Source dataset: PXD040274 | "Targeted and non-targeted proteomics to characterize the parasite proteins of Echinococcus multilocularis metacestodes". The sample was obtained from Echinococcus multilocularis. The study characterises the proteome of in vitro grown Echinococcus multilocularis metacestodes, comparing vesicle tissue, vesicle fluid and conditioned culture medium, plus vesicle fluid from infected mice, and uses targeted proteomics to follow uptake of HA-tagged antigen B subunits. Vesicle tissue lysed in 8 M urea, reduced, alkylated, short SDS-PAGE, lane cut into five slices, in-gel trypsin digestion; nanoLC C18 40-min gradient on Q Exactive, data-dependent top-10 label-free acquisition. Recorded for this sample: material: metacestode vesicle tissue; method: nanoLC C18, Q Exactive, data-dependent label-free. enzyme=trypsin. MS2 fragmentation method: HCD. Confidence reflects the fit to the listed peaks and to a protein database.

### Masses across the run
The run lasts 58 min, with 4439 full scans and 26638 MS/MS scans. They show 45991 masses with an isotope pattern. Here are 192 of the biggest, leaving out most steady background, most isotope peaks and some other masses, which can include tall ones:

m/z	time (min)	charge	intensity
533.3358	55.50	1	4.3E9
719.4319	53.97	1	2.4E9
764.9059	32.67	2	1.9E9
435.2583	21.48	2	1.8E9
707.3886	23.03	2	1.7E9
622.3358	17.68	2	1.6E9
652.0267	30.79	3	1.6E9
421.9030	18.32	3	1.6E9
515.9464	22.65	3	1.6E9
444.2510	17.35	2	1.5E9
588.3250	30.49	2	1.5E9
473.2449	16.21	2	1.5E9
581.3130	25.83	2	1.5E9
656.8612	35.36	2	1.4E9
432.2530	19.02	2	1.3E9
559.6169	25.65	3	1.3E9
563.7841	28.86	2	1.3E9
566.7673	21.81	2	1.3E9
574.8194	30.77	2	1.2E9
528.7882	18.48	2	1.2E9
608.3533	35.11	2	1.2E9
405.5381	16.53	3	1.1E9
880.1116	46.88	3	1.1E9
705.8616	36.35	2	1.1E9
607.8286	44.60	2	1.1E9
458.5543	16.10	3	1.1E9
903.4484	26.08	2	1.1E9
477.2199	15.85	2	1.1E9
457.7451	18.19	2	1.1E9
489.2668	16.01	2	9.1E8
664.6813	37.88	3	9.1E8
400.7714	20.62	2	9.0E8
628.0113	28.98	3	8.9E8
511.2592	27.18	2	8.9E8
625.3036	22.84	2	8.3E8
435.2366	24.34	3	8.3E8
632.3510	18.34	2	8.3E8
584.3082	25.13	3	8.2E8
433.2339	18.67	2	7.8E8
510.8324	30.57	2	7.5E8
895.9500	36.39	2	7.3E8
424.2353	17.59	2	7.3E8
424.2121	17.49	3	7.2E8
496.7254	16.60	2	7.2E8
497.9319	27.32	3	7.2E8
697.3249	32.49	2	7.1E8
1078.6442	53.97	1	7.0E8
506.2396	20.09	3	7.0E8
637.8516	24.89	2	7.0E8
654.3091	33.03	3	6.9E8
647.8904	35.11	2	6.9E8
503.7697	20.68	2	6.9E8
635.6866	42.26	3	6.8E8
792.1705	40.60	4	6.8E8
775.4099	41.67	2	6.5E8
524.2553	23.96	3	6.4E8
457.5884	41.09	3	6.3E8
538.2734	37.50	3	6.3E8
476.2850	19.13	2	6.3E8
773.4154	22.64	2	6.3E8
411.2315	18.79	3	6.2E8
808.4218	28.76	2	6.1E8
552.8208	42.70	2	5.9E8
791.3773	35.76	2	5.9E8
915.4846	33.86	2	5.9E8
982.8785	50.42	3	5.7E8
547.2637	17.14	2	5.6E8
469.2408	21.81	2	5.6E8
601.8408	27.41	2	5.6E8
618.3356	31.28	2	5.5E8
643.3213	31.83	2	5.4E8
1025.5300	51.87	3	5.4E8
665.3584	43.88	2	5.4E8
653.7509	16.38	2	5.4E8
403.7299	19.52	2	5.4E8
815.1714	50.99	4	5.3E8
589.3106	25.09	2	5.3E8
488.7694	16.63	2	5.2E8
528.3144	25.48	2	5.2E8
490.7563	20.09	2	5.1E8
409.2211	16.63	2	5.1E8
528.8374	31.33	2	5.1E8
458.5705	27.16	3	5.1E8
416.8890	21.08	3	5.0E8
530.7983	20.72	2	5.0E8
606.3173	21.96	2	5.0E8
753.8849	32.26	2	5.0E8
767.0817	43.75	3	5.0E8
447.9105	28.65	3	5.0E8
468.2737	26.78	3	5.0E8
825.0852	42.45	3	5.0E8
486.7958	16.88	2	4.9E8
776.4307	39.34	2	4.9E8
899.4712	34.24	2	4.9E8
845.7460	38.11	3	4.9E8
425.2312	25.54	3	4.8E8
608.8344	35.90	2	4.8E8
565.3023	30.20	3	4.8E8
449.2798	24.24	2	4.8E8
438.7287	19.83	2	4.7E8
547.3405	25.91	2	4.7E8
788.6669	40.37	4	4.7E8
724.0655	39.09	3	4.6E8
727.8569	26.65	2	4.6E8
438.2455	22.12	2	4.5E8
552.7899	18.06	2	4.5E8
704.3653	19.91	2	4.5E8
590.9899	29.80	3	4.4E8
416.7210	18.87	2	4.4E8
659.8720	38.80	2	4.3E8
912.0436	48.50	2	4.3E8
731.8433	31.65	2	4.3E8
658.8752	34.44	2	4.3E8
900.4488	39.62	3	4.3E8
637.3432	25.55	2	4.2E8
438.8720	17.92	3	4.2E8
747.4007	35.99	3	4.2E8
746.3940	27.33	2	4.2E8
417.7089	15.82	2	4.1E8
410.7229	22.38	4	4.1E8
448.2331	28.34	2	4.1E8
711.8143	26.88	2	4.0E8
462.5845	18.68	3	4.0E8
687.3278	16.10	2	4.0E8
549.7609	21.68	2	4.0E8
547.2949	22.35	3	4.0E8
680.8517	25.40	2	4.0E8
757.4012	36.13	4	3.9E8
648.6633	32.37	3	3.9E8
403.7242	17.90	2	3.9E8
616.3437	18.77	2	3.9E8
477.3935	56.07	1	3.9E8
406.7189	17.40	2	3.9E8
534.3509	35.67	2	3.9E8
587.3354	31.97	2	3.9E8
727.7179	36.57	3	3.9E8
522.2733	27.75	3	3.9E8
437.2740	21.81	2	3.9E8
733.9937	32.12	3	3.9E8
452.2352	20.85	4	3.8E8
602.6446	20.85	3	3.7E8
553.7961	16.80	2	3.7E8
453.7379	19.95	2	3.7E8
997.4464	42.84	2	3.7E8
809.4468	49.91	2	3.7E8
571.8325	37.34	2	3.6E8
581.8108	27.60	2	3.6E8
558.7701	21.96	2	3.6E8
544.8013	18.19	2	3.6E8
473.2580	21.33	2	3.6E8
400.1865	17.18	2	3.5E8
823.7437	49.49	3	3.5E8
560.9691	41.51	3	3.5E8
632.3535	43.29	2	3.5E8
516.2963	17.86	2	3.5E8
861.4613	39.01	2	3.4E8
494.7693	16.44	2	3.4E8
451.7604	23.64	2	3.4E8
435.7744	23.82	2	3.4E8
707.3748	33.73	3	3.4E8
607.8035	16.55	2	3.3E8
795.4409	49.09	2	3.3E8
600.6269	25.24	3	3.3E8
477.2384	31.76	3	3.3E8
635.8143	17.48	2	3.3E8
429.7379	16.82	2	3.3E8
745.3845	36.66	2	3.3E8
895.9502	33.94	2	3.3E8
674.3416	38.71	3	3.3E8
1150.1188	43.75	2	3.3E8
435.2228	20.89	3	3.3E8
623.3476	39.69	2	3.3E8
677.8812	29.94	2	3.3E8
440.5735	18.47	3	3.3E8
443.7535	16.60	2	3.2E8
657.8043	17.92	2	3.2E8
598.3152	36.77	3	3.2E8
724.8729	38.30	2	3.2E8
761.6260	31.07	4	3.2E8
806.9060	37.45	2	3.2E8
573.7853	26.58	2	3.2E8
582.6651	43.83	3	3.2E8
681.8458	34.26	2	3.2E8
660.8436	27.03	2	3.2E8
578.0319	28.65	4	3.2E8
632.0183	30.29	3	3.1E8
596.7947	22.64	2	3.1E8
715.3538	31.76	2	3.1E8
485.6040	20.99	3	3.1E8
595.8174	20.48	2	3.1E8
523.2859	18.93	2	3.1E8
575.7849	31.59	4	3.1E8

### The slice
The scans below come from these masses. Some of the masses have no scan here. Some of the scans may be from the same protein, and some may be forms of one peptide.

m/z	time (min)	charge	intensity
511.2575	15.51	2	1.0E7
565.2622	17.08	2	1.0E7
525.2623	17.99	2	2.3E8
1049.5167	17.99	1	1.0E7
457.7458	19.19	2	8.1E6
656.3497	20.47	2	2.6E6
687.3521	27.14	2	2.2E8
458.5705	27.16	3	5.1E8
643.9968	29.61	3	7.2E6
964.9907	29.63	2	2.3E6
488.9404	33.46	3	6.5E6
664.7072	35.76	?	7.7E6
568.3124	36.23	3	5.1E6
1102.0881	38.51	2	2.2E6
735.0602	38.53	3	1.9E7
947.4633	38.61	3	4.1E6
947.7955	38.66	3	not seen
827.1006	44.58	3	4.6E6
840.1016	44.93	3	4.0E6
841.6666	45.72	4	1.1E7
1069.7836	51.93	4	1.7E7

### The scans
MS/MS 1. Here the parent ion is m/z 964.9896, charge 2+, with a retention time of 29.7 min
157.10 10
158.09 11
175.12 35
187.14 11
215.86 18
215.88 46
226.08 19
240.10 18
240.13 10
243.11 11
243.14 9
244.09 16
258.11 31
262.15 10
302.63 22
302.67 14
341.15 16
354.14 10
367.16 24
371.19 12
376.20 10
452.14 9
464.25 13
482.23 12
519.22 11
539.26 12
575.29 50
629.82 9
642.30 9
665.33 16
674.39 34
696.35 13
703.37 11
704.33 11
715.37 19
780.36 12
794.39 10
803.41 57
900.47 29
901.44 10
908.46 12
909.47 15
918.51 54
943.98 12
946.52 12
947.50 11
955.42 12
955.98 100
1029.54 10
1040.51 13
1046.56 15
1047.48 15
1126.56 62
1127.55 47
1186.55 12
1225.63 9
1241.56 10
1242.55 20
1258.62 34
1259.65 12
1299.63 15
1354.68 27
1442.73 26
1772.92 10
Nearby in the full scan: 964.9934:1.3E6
Best match: EQLELLREDVEAQNSR
Estimated confidence: 99%
From: Nonmuscle myosin II heavy chain (EmuJ_000250300, A0A087W258)
What each peak is: 158.09 = y1-NH3, 175.12 = y1, 240.10 = b2-H2O, 243.11 = QN internal, 243.14 = LE internal, 258.11 = b2, 262.15 = y2, 371.19 = b3, 376.20 = y3, 482.23 = b4-H2O, 575.29 = y5, 704.33 = y6, 715.37 = y12 2+, 803.41 = y7, 900.47 = y15 2+, 955.98 = parent-H2O 2+, 1047.48 = y9, 1126.56 = b9, 1186.55 = y10-NH3, 1225.63 = b10, 1299.63 = y11-NH3, 1354.68 = b11

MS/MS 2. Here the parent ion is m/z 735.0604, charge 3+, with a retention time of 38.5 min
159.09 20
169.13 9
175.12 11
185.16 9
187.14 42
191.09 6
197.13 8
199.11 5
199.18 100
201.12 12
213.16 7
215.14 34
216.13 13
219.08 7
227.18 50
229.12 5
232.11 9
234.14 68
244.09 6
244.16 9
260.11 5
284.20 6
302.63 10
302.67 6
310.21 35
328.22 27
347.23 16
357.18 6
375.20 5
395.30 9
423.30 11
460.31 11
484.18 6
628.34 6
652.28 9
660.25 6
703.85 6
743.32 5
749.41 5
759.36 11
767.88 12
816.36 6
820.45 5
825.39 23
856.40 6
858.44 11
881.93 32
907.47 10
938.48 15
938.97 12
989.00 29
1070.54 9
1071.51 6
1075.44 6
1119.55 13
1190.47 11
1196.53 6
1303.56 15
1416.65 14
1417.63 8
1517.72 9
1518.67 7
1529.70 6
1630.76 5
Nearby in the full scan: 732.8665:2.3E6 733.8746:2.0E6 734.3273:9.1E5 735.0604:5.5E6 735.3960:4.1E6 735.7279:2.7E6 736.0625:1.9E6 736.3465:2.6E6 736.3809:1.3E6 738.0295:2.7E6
Best match: LLTLLDQMRPDGTSSDLISK
Estimated confidence: 99%
From: Nonmuscle myosin II heavy chain (EmuJ_000250300, A0A087W258)
What each peak is: 187.14 = LT-CO internal, 197.13 = LT-H2O internal, 199.18 = a2, 201.12 = IS internal, 215.14 = LT internal, 216.13 = y2-H2O, 227.18 = b2, 229.12 = LD internal, 232.11 = QM-CO internal, 234.14 = y2, 244.09 = DQ internal, 260.11 = QM internal, 310.21 = b3-H2O, 328.22 = b3, 347.23 = y3, 357.18 = LDQ internal, 423.30 = b4-H2O, 460.31 = y4, 703.85 = y13 2+, 749.41 = y7, 759.36 = y14-NH3 2+, 767.88 = y14 2+, 825.39 = y15 2+, 881.93 = y16 2+, 907.47 = y9, 938.48 = y17 2+, 989.00 = y18 2+, 1119.55 = y11, 1517.72 = y14-NH3

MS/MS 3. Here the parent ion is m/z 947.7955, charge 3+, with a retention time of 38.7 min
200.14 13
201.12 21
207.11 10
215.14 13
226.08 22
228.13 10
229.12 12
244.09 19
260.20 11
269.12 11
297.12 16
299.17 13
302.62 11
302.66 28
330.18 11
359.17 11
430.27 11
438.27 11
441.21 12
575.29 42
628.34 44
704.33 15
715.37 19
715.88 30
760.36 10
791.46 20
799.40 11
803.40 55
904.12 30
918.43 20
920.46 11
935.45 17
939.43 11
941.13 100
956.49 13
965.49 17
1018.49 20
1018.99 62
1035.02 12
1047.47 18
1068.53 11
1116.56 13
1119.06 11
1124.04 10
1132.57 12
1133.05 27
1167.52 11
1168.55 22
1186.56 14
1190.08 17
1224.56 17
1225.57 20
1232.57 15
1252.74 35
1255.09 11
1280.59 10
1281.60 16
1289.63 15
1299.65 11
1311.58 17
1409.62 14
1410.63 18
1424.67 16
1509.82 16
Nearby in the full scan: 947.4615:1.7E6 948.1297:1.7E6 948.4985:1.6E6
Best match: ENAEFYREQLELLREDVEAQNSR at M+3
Estimated confidence: 90%
From: Nonmuscle myosin II heavy chain (EmuJ_000250300, A0A087W258)
What each peak is: 226.08 = b2-H2O, 244.09 = b2, 297.12 = b3-H2O, 359.17 = y3-NH3, 575.29 = y5, 704.33 = y6, 715.37 = y12 2+, 715.88 = y12 2+ M+1, 803.40 = y7, 918.43 = y8, 941.13 = parent-NH3 3+, 956.49 = y16-NH3 2+, 1018.49 = b16 2+, 1018.99 = b16 2+ M+1, 1047.47 = y9, 1124.04 = b18-NH3 2+, 1167.52 = b9, 1280.59 = b10, 1281.60 = b10 M+1, 1289.63 = y21-NH3 2+, 1409.62 = b11, 1410.63 = b11 M+1

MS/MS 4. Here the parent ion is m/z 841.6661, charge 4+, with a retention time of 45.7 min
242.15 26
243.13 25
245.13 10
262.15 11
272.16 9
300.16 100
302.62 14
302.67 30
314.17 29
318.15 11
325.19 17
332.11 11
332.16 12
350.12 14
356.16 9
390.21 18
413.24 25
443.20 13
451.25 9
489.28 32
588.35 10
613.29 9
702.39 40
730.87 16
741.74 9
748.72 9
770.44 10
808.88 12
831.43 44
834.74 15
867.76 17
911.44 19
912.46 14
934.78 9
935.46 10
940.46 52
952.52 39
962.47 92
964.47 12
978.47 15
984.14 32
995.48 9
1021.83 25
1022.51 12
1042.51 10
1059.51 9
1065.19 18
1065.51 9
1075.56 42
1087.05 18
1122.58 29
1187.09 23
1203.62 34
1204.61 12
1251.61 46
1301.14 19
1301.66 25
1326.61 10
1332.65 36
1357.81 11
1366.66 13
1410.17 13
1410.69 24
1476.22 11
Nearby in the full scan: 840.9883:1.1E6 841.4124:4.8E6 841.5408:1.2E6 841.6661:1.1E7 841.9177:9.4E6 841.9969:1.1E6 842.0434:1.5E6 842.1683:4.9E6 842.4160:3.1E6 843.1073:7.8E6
Best match: not identified

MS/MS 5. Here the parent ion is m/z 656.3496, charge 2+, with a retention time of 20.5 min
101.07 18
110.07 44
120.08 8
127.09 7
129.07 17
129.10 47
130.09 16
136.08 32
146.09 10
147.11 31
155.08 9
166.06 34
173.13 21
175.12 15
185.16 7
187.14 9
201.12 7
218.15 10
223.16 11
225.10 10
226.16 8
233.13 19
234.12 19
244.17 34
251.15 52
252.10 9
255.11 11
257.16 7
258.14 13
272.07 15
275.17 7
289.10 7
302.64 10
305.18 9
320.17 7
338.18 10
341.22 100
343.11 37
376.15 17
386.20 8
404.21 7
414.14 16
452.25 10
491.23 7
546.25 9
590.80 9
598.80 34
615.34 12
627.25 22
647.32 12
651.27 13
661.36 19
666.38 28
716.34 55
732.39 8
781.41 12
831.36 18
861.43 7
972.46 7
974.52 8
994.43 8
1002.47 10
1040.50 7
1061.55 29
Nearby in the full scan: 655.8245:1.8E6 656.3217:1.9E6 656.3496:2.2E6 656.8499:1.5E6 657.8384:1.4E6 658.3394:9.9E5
Best match: IHSLESQLEQK
Estimated confidence: 99%
From: Transforming acidic coiled coil containing (EmuJ_000828050, A0A068YEN4)
What each peak is: 101.07 = imm(Q), 110.07 = imm(H), 129.10 = y1-H2O, 130.09 = y1-NH3, 147.11 = y1, 223.16 = a2, 251.15 = b2, 257.16 = y2-H2O, 258.14 = y2-NH3, 275.17 = y2, 320.17 = b3-H2O, 338.18 = b3, 386.20 = y3-H2O, 590.80 = y10-H2O 2+, 732.39 = y6, 861.43 = y7, 974.52 = y8, 1061.55 = y9
Looks chimeric with: YGPYDPQSC[+57.0215]PK (2+), giving 244.17 = y2, 491.23 = y4, 716.34 = y6, 831.36 = y7, 994.43 = y8

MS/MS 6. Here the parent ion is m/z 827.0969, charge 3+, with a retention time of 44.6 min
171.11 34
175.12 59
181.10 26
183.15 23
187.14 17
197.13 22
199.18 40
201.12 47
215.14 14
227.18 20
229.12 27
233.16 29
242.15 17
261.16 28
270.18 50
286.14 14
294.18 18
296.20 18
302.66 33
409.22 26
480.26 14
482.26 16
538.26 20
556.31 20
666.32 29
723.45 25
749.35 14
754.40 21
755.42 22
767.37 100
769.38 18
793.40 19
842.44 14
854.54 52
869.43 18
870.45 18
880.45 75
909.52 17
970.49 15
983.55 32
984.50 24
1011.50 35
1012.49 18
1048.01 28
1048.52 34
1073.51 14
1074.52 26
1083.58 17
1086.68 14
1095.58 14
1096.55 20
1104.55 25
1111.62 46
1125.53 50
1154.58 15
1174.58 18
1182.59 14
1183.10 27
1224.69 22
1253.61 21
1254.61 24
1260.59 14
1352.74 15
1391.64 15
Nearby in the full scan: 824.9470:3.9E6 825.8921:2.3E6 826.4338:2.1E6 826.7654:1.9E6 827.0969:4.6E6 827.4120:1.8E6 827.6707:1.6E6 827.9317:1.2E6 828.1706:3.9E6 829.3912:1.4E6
Best match: IGVLSERVEQLQNMLTQESFR at M+2
Estimated confidence: 95%
From: Nonmuscle myosin II heavy chain (EmuJ_000250300, A0A087W258)
What each peak is: 171.11 = b2, 175.12 = y1, 187.14 = LT-CO internal, 197.13 = LT-H2O internal, 201.12 = LS internal, 215.14 = LT internal, 229.12 = VE internal, 242.15 = QL internal, 270.18 = b3, 409.22 = y3, 538.26 = y4, 556.31 = b10 2+, 666.32 = y5, 749.35 = y6-H2O, 767.37 = y6, 880.45 = y7, 983.55 = b9, 1011.50 = y8, 1048.01 = y17 2+, 1104.55 = y18 2+, 1111.62 = b10, 1125.53 = y9, 1182.59 = y20 2+, 1183.10 = y20 2+ M+1, 1224.69 = b11, 1253.61 = y10, 1254.61 = y10 M+1, 1352.74 = b12

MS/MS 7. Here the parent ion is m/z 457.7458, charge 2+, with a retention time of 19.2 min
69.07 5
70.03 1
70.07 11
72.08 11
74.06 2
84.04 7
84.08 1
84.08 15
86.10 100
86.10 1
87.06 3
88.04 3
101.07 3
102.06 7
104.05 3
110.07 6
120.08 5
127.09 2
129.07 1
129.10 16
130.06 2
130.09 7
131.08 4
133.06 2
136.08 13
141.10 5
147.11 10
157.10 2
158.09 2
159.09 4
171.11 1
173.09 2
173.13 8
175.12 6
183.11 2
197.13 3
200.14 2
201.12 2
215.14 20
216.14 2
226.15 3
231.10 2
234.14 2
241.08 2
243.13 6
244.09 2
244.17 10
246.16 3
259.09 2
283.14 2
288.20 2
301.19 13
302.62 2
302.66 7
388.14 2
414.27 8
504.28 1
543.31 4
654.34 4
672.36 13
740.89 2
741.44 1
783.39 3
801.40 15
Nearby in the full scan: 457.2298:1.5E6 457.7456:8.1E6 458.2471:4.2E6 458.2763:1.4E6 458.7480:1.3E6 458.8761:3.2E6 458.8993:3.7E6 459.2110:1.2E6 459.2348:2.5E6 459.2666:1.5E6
Best match: IEEELGPK
Estimated confidence: 99%
From: Enolase (EmuJ_000514200, A0A068Y6F2)
What each peak is: 70.07 = imm(P), 84.04 = imm(E-H2O), 84.08 = imm(K-NH3), 86.10 = imm(L/I), 102.06 = imm(E), 129.10 = y1-H2O, 130.09 = y1-NH3, 147.11 = y1, 171.11 = LG internal, 215.14 = a2, 226.15 = y2-H2O, 231.10 = EE-CO internal, 241.08 = EE-H2O internal, 243.13 = b2, 244.17 = y2, 259.09 = EE internal, 301.19 = y3, 388.14 = EEE internal, 414.27 = y4, 543.31 = y5, 654.34 = y6-H2O, 672.36 = y6, 783.39 = y7-H2O, 801.40 = y7

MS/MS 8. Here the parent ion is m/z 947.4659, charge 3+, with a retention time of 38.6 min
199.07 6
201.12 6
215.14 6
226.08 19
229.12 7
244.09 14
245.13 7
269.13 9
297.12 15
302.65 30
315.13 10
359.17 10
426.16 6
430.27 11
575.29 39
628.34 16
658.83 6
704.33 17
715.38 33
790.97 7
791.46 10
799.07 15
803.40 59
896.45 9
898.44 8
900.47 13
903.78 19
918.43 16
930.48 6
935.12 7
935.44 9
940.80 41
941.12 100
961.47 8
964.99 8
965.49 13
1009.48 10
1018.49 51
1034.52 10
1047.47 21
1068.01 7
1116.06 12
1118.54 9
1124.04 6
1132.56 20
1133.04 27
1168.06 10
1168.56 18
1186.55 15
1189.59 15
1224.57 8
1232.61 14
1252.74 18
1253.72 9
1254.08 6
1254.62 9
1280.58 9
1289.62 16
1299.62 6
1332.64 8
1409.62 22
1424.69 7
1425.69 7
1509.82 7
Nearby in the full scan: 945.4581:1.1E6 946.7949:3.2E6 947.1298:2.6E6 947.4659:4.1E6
Best match: ENAEFYREQLELLREDVEAQNSR at M+2
Estimated confidence: 99%
From: Nonmuscle myosin II heavy chain (EmuJ_000250300, A0A087W258)
What each peak is: 201.12 = VE-CO internal, 226.08 = b2-H2O, 229.12 = VE internal, 244.09 = b2, 245.13 = y2-NH3, 297.12 = b3-H2O, 315.13 = b3, 359.17 = y3-NH3, 426.16 = b4-H2O, 575.29 = y5, 658.83 = y11 2+, 704.33 = y6, 715.38 = y12 2+, 803.40 = y7, 896.45 = b14 2+, 900.47 = y15 2+, 903.78 = y22 3+, 918.43 = y8, 940.80 = parent-H2O 3+, 941.12 = parent-NH3 3+, 964.99 = y16 2+, 965.49 = y16 2+ M+1, 1009.48 = b16-H2O 2+, 1018.49 = b16 2+, 1034.52 = y17-NH3 2+, 1047.47 = y9, 1068.01 = b17 2+, 1116.06 = y18-NH3 2+, 1124.04 = b18-NH3 2+, 1132.56 = b18 2+, 1168.06 = b19 2+, 1168.56 = b19 2+ M+1, 1186.55 = y10-NH3, 1189.59 = y19-NH3 2+, 1280.58 = b10, 1289.62 = y21-NH3 2+, 1299.62 = y11-NH3, 1332.64 = b22 2+, 1409.62 = b11

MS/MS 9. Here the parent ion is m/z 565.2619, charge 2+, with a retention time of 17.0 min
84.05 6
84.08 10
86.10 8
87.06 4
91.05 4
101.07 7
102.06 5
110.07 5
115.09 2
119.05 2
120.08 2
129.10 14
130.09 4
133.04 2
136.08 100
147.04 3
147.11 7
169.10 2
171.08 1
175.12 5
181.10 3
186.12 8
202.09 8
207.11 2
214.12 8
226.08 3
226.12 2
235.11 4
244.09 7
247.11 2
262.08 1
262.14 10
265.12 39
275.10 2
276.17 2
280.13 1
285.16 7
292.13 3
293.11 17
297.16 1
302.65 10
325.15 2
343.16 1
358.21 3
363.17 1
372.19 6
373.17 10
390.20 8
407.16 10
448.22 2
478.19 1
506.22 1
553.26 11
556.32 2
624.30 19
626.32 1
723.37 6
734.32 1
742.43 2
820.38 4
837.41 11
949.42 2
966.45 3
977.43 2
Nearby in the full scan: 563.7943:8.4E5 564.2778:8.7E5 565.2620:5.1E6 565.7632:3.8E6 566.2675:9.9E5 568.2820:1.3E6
Best match: YENVAYQDK
Estimated confidence: 99%
From: Nonmuscle myosin II heavy chain (EmuJ_000250300, A0A087W258)
What each peak is: 84.05 = imm(E-H2O), 84.08 = imm(K-NH3), 87.06 = imm(N), 101.07 = imm(Q), 102.06 = imm(E), 129.10 = y1-H2O, 130.09 = y1-NH3, 136.08 = imm(Y), 147.11 = y1, 186.12 = NV-CO internal, 207.11 = AY-CO internal, 214.12 = NV internal, 226.08 = EN-H2O internal, 235.11 = AY internal, 244.09 = EN internal, 262.14 = y2, 265.12 = a2, 275.10 = b2-H2O, 285.16 = NVA internal, 292.13 = YQ internal, 293.11 = b2, 325.15 = ENV-H2O internal, 343.16 = ENV internal, 363.17 = AYQ internal, 372.19 = y3-H2O, 373.17 = y3-NH3, 390.20 = y3, 407.16 = b3, 448.22 = NVAY internal, 506.22 = b4, 553.26 = y4, 624.30 = y5, 723.37 = y6, 820.38 = y7-NH3, 837.41 = y7, 949.42 = y8-NH3, 966.45 = y8

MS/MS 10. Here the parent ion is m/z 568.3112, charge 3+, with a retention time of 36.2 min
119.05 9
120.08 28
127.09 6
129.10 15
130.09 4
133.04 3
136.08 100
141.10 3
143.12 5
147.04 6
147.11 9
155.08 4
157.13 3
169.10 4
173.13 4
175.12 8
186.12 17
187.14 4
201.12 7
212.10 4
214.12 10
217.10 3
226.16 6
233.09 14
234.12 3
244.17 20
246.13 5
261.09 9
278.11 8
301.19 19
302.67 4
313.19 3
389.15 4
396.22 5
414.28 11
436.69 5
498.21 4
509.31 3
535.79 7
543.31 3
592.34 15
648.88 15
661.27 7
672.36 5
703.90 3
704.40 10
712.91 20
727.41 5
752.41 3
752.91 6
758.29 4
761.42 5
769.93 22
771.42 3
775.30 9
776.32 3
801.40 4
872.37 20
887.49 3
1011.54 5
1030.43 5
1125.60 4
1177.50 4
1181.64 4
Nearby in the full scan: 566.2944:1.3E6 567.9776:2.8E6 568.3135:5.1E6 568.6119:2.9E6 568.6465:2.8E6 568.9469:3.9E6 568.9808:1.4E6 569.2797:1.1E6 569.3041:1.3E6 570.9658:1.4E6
Best match: YNQLLRIEEELGPK at M+1
Estimated confidence: 99%
From: Enolase (EmuJ_000514200, A0A068Y6F2)
What each peak is: 127.09 = GP-CO internal, 129.10 = y1-H2O, 130.09 = y1-NH3, 136.08 = imm(Y), 147.11 = y1, 155.08 = GP internal, 226.16 = y2-H2O, 244.17 = y2, 261.09 = b2-NH3, 278.11 = b2, 301.19 = y3, 389.15 = b3-NH3, 414.28 = y4, 535.79 = y9 2+, 543.31 = y5, 592.34 = y10 2+, 648.88 = y11 2+, 672.36 = y6, 703.90 = y12-H2O 2+, 704.40 = y12-NH3 2+, 712.91 = y12 2+, 761.42 = y13-NH3 2+, 769.93 = y13 2+, 771.42 = b6-NH3, 801.40 = y7

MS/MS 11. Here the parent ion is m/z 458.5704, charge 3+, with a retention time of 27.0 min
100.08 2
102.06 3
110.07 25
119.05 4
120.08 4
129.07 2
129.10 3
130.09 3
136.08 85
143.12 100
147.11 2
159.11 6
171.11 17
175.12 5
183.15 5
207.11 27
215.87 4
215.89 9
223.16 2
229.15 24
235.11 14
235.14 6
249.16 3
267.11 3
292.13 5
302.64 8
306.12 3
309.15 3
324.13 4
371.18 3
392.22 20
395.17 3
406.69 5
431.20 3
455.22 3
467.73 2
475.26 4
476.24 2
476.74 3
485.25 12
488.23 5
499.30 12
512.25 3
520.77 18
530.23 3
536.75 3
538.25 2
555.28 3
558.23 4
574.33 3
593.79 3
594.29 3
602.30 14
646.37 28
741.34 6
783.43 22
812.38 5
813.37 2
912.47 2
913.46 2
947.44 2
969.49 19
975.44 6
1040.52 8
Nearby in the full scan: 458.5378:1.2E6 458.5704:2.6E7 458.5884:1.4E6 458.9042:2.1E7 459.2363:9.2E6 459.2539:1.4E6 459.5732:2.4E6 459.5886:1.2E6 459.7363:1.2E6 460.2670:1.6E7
Best match: AVYAGEHFRNPL
Estimated confidence: 99%
From: Enolase (EmuJ_000514200, A0A068Y6F2)
What each peak is: 102.06 = imm(E), 110.07 = imm(H), 120.08 = imm(F), 129.07 = AG internal, 136.08 = imm(Y), 143.12 = a2, 171.11 = b2, 207.11 = YA-CO internal, 229.15 = y2, 235.11 = YA internal, 267.11 = EH internal, 292.13 = YAG internal, 306.12 = GEH-H2O internal, 324.13 = GEH internal, 392.22 = y6 2+, 395.17 = AGEH internal, 476.24 = y8-H2O 2+, 485.25 = y8 2+, 499.30 = y4, 512.25 = y9-NH3 2+, 520.77 = y9 2+, 555.28 = HFRN internal, 593.79 = y10-NH3 2+, 594.29 = y10-NH3 2+ M+1, 602.30 = y10 2+, 646.37 = y5, 783.43 = y6, 912.47 = y7, 969.49 = y8, 1040.52 = y9

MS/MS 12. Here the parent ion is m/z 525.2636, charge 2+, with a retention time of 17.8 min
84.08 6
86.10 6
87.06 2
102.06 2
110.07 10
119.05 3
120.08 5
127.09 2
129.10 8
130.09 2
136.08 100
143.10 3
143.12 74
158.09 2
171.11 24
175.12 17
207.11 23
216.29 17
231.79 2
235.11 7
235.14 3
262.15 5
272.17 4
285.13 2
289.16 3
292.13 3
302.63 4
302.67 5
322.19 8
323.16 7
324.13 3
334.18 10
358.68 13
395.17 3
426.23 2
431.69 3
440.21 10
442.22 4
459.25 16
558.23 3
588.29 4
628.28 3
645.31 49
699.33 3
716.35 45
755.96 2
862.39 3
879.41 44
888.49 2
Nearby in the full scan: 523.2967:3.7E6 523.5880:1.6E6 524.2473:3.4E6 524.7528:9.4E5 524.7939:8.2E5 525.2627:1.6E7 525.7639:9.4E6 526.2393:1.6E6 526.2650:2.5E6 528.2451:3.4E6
Compared with scan 11, this peptide measures about 324.18 Da lighter. Recurring here: that scan's b2. Moved by the same mass: scan 11's y4 to 175.12 (y1 here), y5 to 322.19 (y2 here), y6 to 459.25 (y3 here), y7 to 588.29 (y4 here), y8 to 645.31 (y5 here).
Best match: AVYAGEHFR
Estimated confidence: 99%
From: Enolase (EmuJ_000514200, A0A068Y6F2)
What each peak is: 102.06 = imm(E), 110.07 = imm(H), 120.08 = imm(F), 136.08 = imm(Y), 143.12 = a2, 158.09 = y1-NH3, 171.11 = b2, 175.12 = y1, 207.11 = YA-CO internal, 235.11 = YA internal, 285.13 = HF internal, 292.13 = YAG internal, 322.19 = y2, 323.16 = y5 2+, 324.13 = GEH internal, 334.18 = b3, 358.68 = y6 2+, 395.17 = AGEH internal, 431.69 = y7-NH3 2+, 440.21 = y7 2+, 442.22 = y3-NH3, 459.25 = y3, 588.29 = y4, 628.28 = y5-NH3, 645.31 = y5, 699.33 = y6-NH3, 716.35 = y6, 862.39 = y7-NH3, 879.41 = y7

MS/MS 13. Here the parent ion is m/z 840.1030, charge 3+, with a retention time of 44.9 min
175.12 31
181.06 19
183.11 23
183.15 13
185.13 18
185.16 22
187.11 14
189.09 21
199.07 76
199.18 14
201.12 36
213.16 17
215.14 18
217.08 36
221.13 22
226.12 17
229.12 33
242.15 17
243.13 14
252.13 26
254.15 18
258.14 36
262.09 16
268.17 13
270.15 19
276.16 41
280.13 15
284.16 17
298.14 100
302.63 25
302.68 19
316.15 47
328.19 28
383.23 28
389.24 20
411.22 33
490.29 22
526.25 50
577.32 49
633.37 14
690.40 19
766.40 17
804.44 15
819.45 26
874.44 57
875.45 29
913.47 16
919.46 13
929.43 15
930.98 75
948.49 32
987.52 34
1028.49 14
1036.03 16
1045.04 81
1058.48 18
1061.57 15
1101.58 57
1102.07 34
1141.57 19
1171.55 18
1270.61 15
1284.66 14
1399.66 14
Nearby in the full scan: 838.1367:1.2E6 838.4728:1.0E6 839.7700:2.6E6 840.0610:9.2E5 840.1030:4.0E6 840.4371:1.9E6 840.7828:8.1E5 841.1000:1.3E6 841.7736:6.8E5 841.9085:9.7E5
Best match: ESVIDIISERDQAIEEISTIEK at M+1
Estimated confidence: 99%
From: Transforming acidic coiled coil containing (EmuJ_000828050, A0A068YEN4)
What each peak is: 183.11 = IS-H2O internal, 185.13 = AI internal, 185.16 = VI-CO internal, 187.11 = SV internal, 189.09 = a2, 199.07 = b2-H2O, 201.12 = IS internal, 213.16 = VI internal, 215.14 = TI internal, 217.08 = b2, 229.12 = ID internal, 243.13 = IE internal, 258.14 = y2-H2O, 276.16 = y2, 298.14 = b3-H2O, 316.15 = b3, 328.19 = VID internal, 389.24 = y3, 411.22 = b4-H2O, 490.29 = y4, 526.25 = b5-H2O, 577.32 = y5, 690.40 = y6, 766.40 = y13 2+, 819.45 = y7, 874.44 = y15 2+, 930.98 = y16 2+, 948.49 = y8, 987.52 = y17 2+, 1036.03 = y18-H2O 2+, 1045.04 = y18 2+, 1061.57 = y9, 1101.58 = y19 2+

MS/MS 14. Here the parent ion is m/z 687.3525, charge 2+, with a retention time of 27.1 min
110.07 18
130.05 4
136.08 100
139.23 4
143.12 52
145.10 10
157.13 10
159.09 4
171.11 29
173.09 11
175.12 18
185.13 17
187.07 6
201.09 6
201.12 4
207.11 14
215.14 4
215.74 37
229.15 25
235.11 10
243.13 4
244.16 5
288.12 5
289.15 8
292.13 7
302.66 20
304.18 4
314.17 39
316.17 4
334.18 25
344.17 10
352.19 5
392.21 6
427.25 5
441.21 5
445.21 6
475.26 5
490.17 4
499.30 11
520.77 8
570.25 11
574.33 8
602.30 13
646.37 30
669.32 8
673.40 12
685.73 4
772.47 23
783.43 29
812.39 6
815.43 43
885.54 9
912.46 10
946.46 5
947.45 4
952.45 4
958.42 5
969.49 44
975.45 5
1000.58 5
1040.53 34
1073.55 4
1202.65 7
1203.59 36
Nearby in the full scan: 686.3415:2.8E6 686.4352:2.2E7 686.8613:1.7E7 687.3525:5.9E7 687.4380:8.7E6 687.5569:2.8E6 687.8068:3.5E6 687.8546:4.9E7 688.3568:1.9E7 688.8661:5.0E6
The same neutral mass as scan 11, at another charge and at about the same time. Recurring here: scan 11's y5, y6, y6 2+, y7, y8, y9, y9 2+ and y10 2+.
Best match: AVYAGEHFRNPL
Estimated confidence: 99%
From: Enolase (EmuJ_000514200, A0A068Y6F2)
What each peak is: 110.07 = imm(H), 136.08 = imm(Y), 143.12 = a2, 171.11 = b2, 187.07 = GE internal, 207.11 = YA-CO internal, 229.15 = y2, 235.11 = YA internal, 292.13 = YAG internal, 304.18 = FR internal, 316.17 = b3-H2O, 334.18 = b3, 392.21 = y6 2+, 499.30 = y4, 520.77 = y9 2+, 602.30 = y10 2+, 646.37 = y5, 783.43 = y6, 912.46 = y7, 952.45 = y8-NH3, 969.49 = y8, 1040.53 = y9, 1203.59 = y10
Looks chimeric with: TADSDIVVVTAGAR (2+), giving 173.09 = b2, 175.12 = y1, 288.12 = b3, 475.26 = y5, 574.33 = y6, 673.40 = y7, 772.47 = y8, 1000.58 = y10, 1202.65 = y12

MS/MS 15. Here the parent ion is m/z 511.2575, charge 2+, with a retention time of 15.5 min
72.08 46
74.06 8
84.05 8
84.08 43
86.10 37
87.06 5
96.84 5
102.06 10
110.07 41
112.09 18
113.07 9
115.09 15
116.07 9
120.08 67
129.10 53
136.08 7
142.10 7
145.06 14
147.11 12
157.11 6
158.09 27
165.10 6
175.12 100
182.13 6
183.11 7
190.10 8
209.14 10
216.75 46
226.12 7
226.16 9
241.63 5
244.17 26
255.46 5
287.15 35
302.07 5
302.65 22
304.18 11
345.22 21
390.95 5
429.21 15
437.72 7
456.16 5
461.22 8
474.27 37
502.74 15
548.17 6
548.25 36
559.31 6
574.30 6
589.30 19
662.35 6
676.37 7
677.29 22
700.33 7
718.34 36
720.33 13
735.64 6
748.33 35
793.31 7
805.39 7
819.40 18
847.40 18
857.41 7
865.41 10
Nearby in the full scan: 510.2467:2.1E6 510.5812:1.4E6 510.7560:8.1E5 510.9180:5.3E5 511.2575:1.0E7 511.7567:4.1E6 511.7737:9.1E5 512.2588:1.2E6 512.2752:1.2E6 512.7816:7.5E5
Best match: FREDEAVR
Estimated confidence: 99%
From: Nonmuscle myosin II heavy chain (EmuJ_000250300, A0A087W258)
What each peak is: 72.08 = imm(V), 84.05 = imm(E-H2O), 102.06 = imm(E), 112.09 = imm(R-NH3), 120.08 = imm(F), 157.11 = y1-H2O, 158.09 = y1-NH3, 175.12 = y1, 287.15 = b2-NH3, 304.18 = b2, 345.22 = y3, 429.21 = y7-NH3 2+, 437.72 = y7 2+, 474.27 = y4, 502.74 = parent-NH3 2+, 548.25 = b4, 589.30 = y5, 677.29 = b5, 700.33 = y6-H2O, 718.34 = y6, 720.33 = a6, 748.33 = b6, 819.40 = a7, 847.40 = b7, 857.41 = y7-NH3

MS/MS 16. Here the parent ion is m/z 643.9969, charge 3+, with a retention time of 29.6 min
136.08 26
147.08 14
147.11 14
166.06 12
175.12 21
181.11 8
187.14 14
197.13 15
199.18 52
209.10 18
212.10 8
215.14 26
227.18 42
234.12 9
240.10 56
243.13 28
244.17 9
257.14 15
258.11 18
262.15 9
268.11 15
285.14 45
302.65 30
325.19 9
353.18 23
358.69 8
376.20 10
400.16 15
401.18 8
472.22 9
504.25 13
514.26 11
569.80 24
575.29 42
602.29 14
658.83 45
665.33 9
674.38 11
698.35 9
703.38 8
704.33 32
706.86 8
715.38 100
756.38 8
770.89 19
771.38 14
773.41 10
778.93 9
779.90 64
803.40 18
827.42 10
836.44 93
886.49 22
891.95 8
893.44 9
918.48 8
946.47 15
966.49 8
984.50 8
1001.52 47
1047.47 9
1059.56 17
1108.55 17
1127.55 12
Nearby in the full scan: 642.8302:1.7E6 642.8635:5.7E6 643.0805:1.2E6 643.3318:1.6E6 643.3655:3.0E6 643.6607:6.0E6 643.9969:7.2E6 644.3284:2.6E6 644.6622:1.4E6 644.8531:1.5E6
Best match: EQLELLREDVEAQNSR at M+1
Estimated confidence: 99%
From: Nonmuscle myosin II heavy chain (EmuJ_000250300, A0A087W258)
What each peak is: 175.12 = y1, 199.18 = LL-CO internal, 215.14 = LE-CO internal, 227.18 = LL internal, 240.10 = b2-H2O, 243.13 = LE internal, 258.11 = b2, 262.15 = y2, 353.18 = b3-H2O, 376.20 = y3, 401.18 = RED internal, 504.25 = y4, 514.26 = LRED internal, 575.29 = y5, 602.29 = y10 2+, 658.83 = y11 2+, 704.33 = y6, 706.86 = y12-NH3 2+, 715.38 = y12 2+, 770.89 = y13-H2O 2+, 771.38 = y13-NH3 2+, 779.90 = y13 2+, 803.40 = y7, 836.44 = y14 2+, 891.95 = y15-NH3 2+, 1047.47 = y9, 1108.55 = b9-H2O

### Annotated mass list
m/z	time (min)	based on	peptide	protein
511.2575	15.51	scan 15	FREDEAVR	Nonmuscle myosin II heavy chain (A0A087W258)
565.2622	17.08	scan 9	YENVAYQDK	Nonmuscle myosin II heavy chain (A0A087W258)
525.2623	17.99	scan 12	AVYAGEHFR	Enolase (A0A068Y6F2)
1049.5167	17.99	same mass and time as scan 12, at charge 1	AVYAGEHFR	Enolase (A0A068Y6F2)
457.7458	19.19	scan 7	IEEELGPK	Enolase (A0A068Y6F2)
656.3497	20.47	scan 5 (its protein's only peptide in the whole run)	IHSLESQLEQK	Transforming acidic coiled coil containing (A0A068YEN4) (rests on one peptide)
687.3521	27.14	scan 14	AVYAGEHFRNPL	Enolase (A0A068Y6F2)
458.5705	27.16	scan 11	AVYAGEHFRNPL	Enolase (A0A068Y6F2)
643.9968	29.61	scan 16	EQLELLREDVEAQNSR at M+1	Nonmuscle myosin II heavy chain (A0A087W258)
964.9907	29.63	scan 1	EQLELLREDVEAQNSR	Nonmuscle myosin II heavy chain (A0A087W258)
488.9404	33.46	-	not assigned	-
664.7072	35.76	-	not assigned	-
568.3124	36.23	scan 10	YNQLLRIEEELGPK at M+1	Enolase (A0A068Y6F2)
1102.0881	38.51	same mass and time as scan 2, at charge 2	LLTLLDQMRPDGTSSDLISK	Nonmuscle myosin II heavy chain (A0A087W258)
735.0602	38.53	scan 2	LLTLLDQMRPDGTSSDLISK	Nonmuscle myosin II heavy chain (A0A087W258)
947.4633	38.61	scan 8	ENAEFYREQLELLREDVEAQNSR at M+2	Nonmuscle myosin II heavy chain (A0A087W258)
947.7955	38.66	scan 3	ENAEFYREQLELLREDVEAQNSR at M+3	Nonmuscle myosin II heavy chain (A0A087W258)
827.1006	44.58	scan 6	IGVLSERVEQLQNMLTQESFR at M+2	Nonmuscle myosin II heavy chain (A0A087W258)
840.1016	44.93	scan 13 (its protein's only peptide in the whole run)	ESVIDIISERDQAIEEISTIEK at M+1	Transforming acidic coiled coil containing (A0A068YEN4) (rests on one peptide)
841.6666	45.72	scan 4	not assigned	-
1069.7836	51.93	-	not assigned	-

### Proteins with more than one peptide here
- Scans 1, 2, 3, 6, 8, 9, 15 and 16: 6 peptides of Nonmuscle myosin II heavy chain (EmuJ_000250300, A0A087W258). These scans cover residues 241-248, 300-308, 312-331, 392-414 and 423-443 of its 1109 residues.
- Scans 5 and 13: 2 peptides of Transforming acidic coiled coil containing (EmuJ_000828050, A0A068YEN4). These scans cover residues 249-270 and 357-367 of its 388 residues.
- Scans 7, 10, 11, 12 and 14: 4 peptides of Enolase (EmuJ_000514200, A0A068Y6F2). These scans cover residues 408-433 of its 433 residues.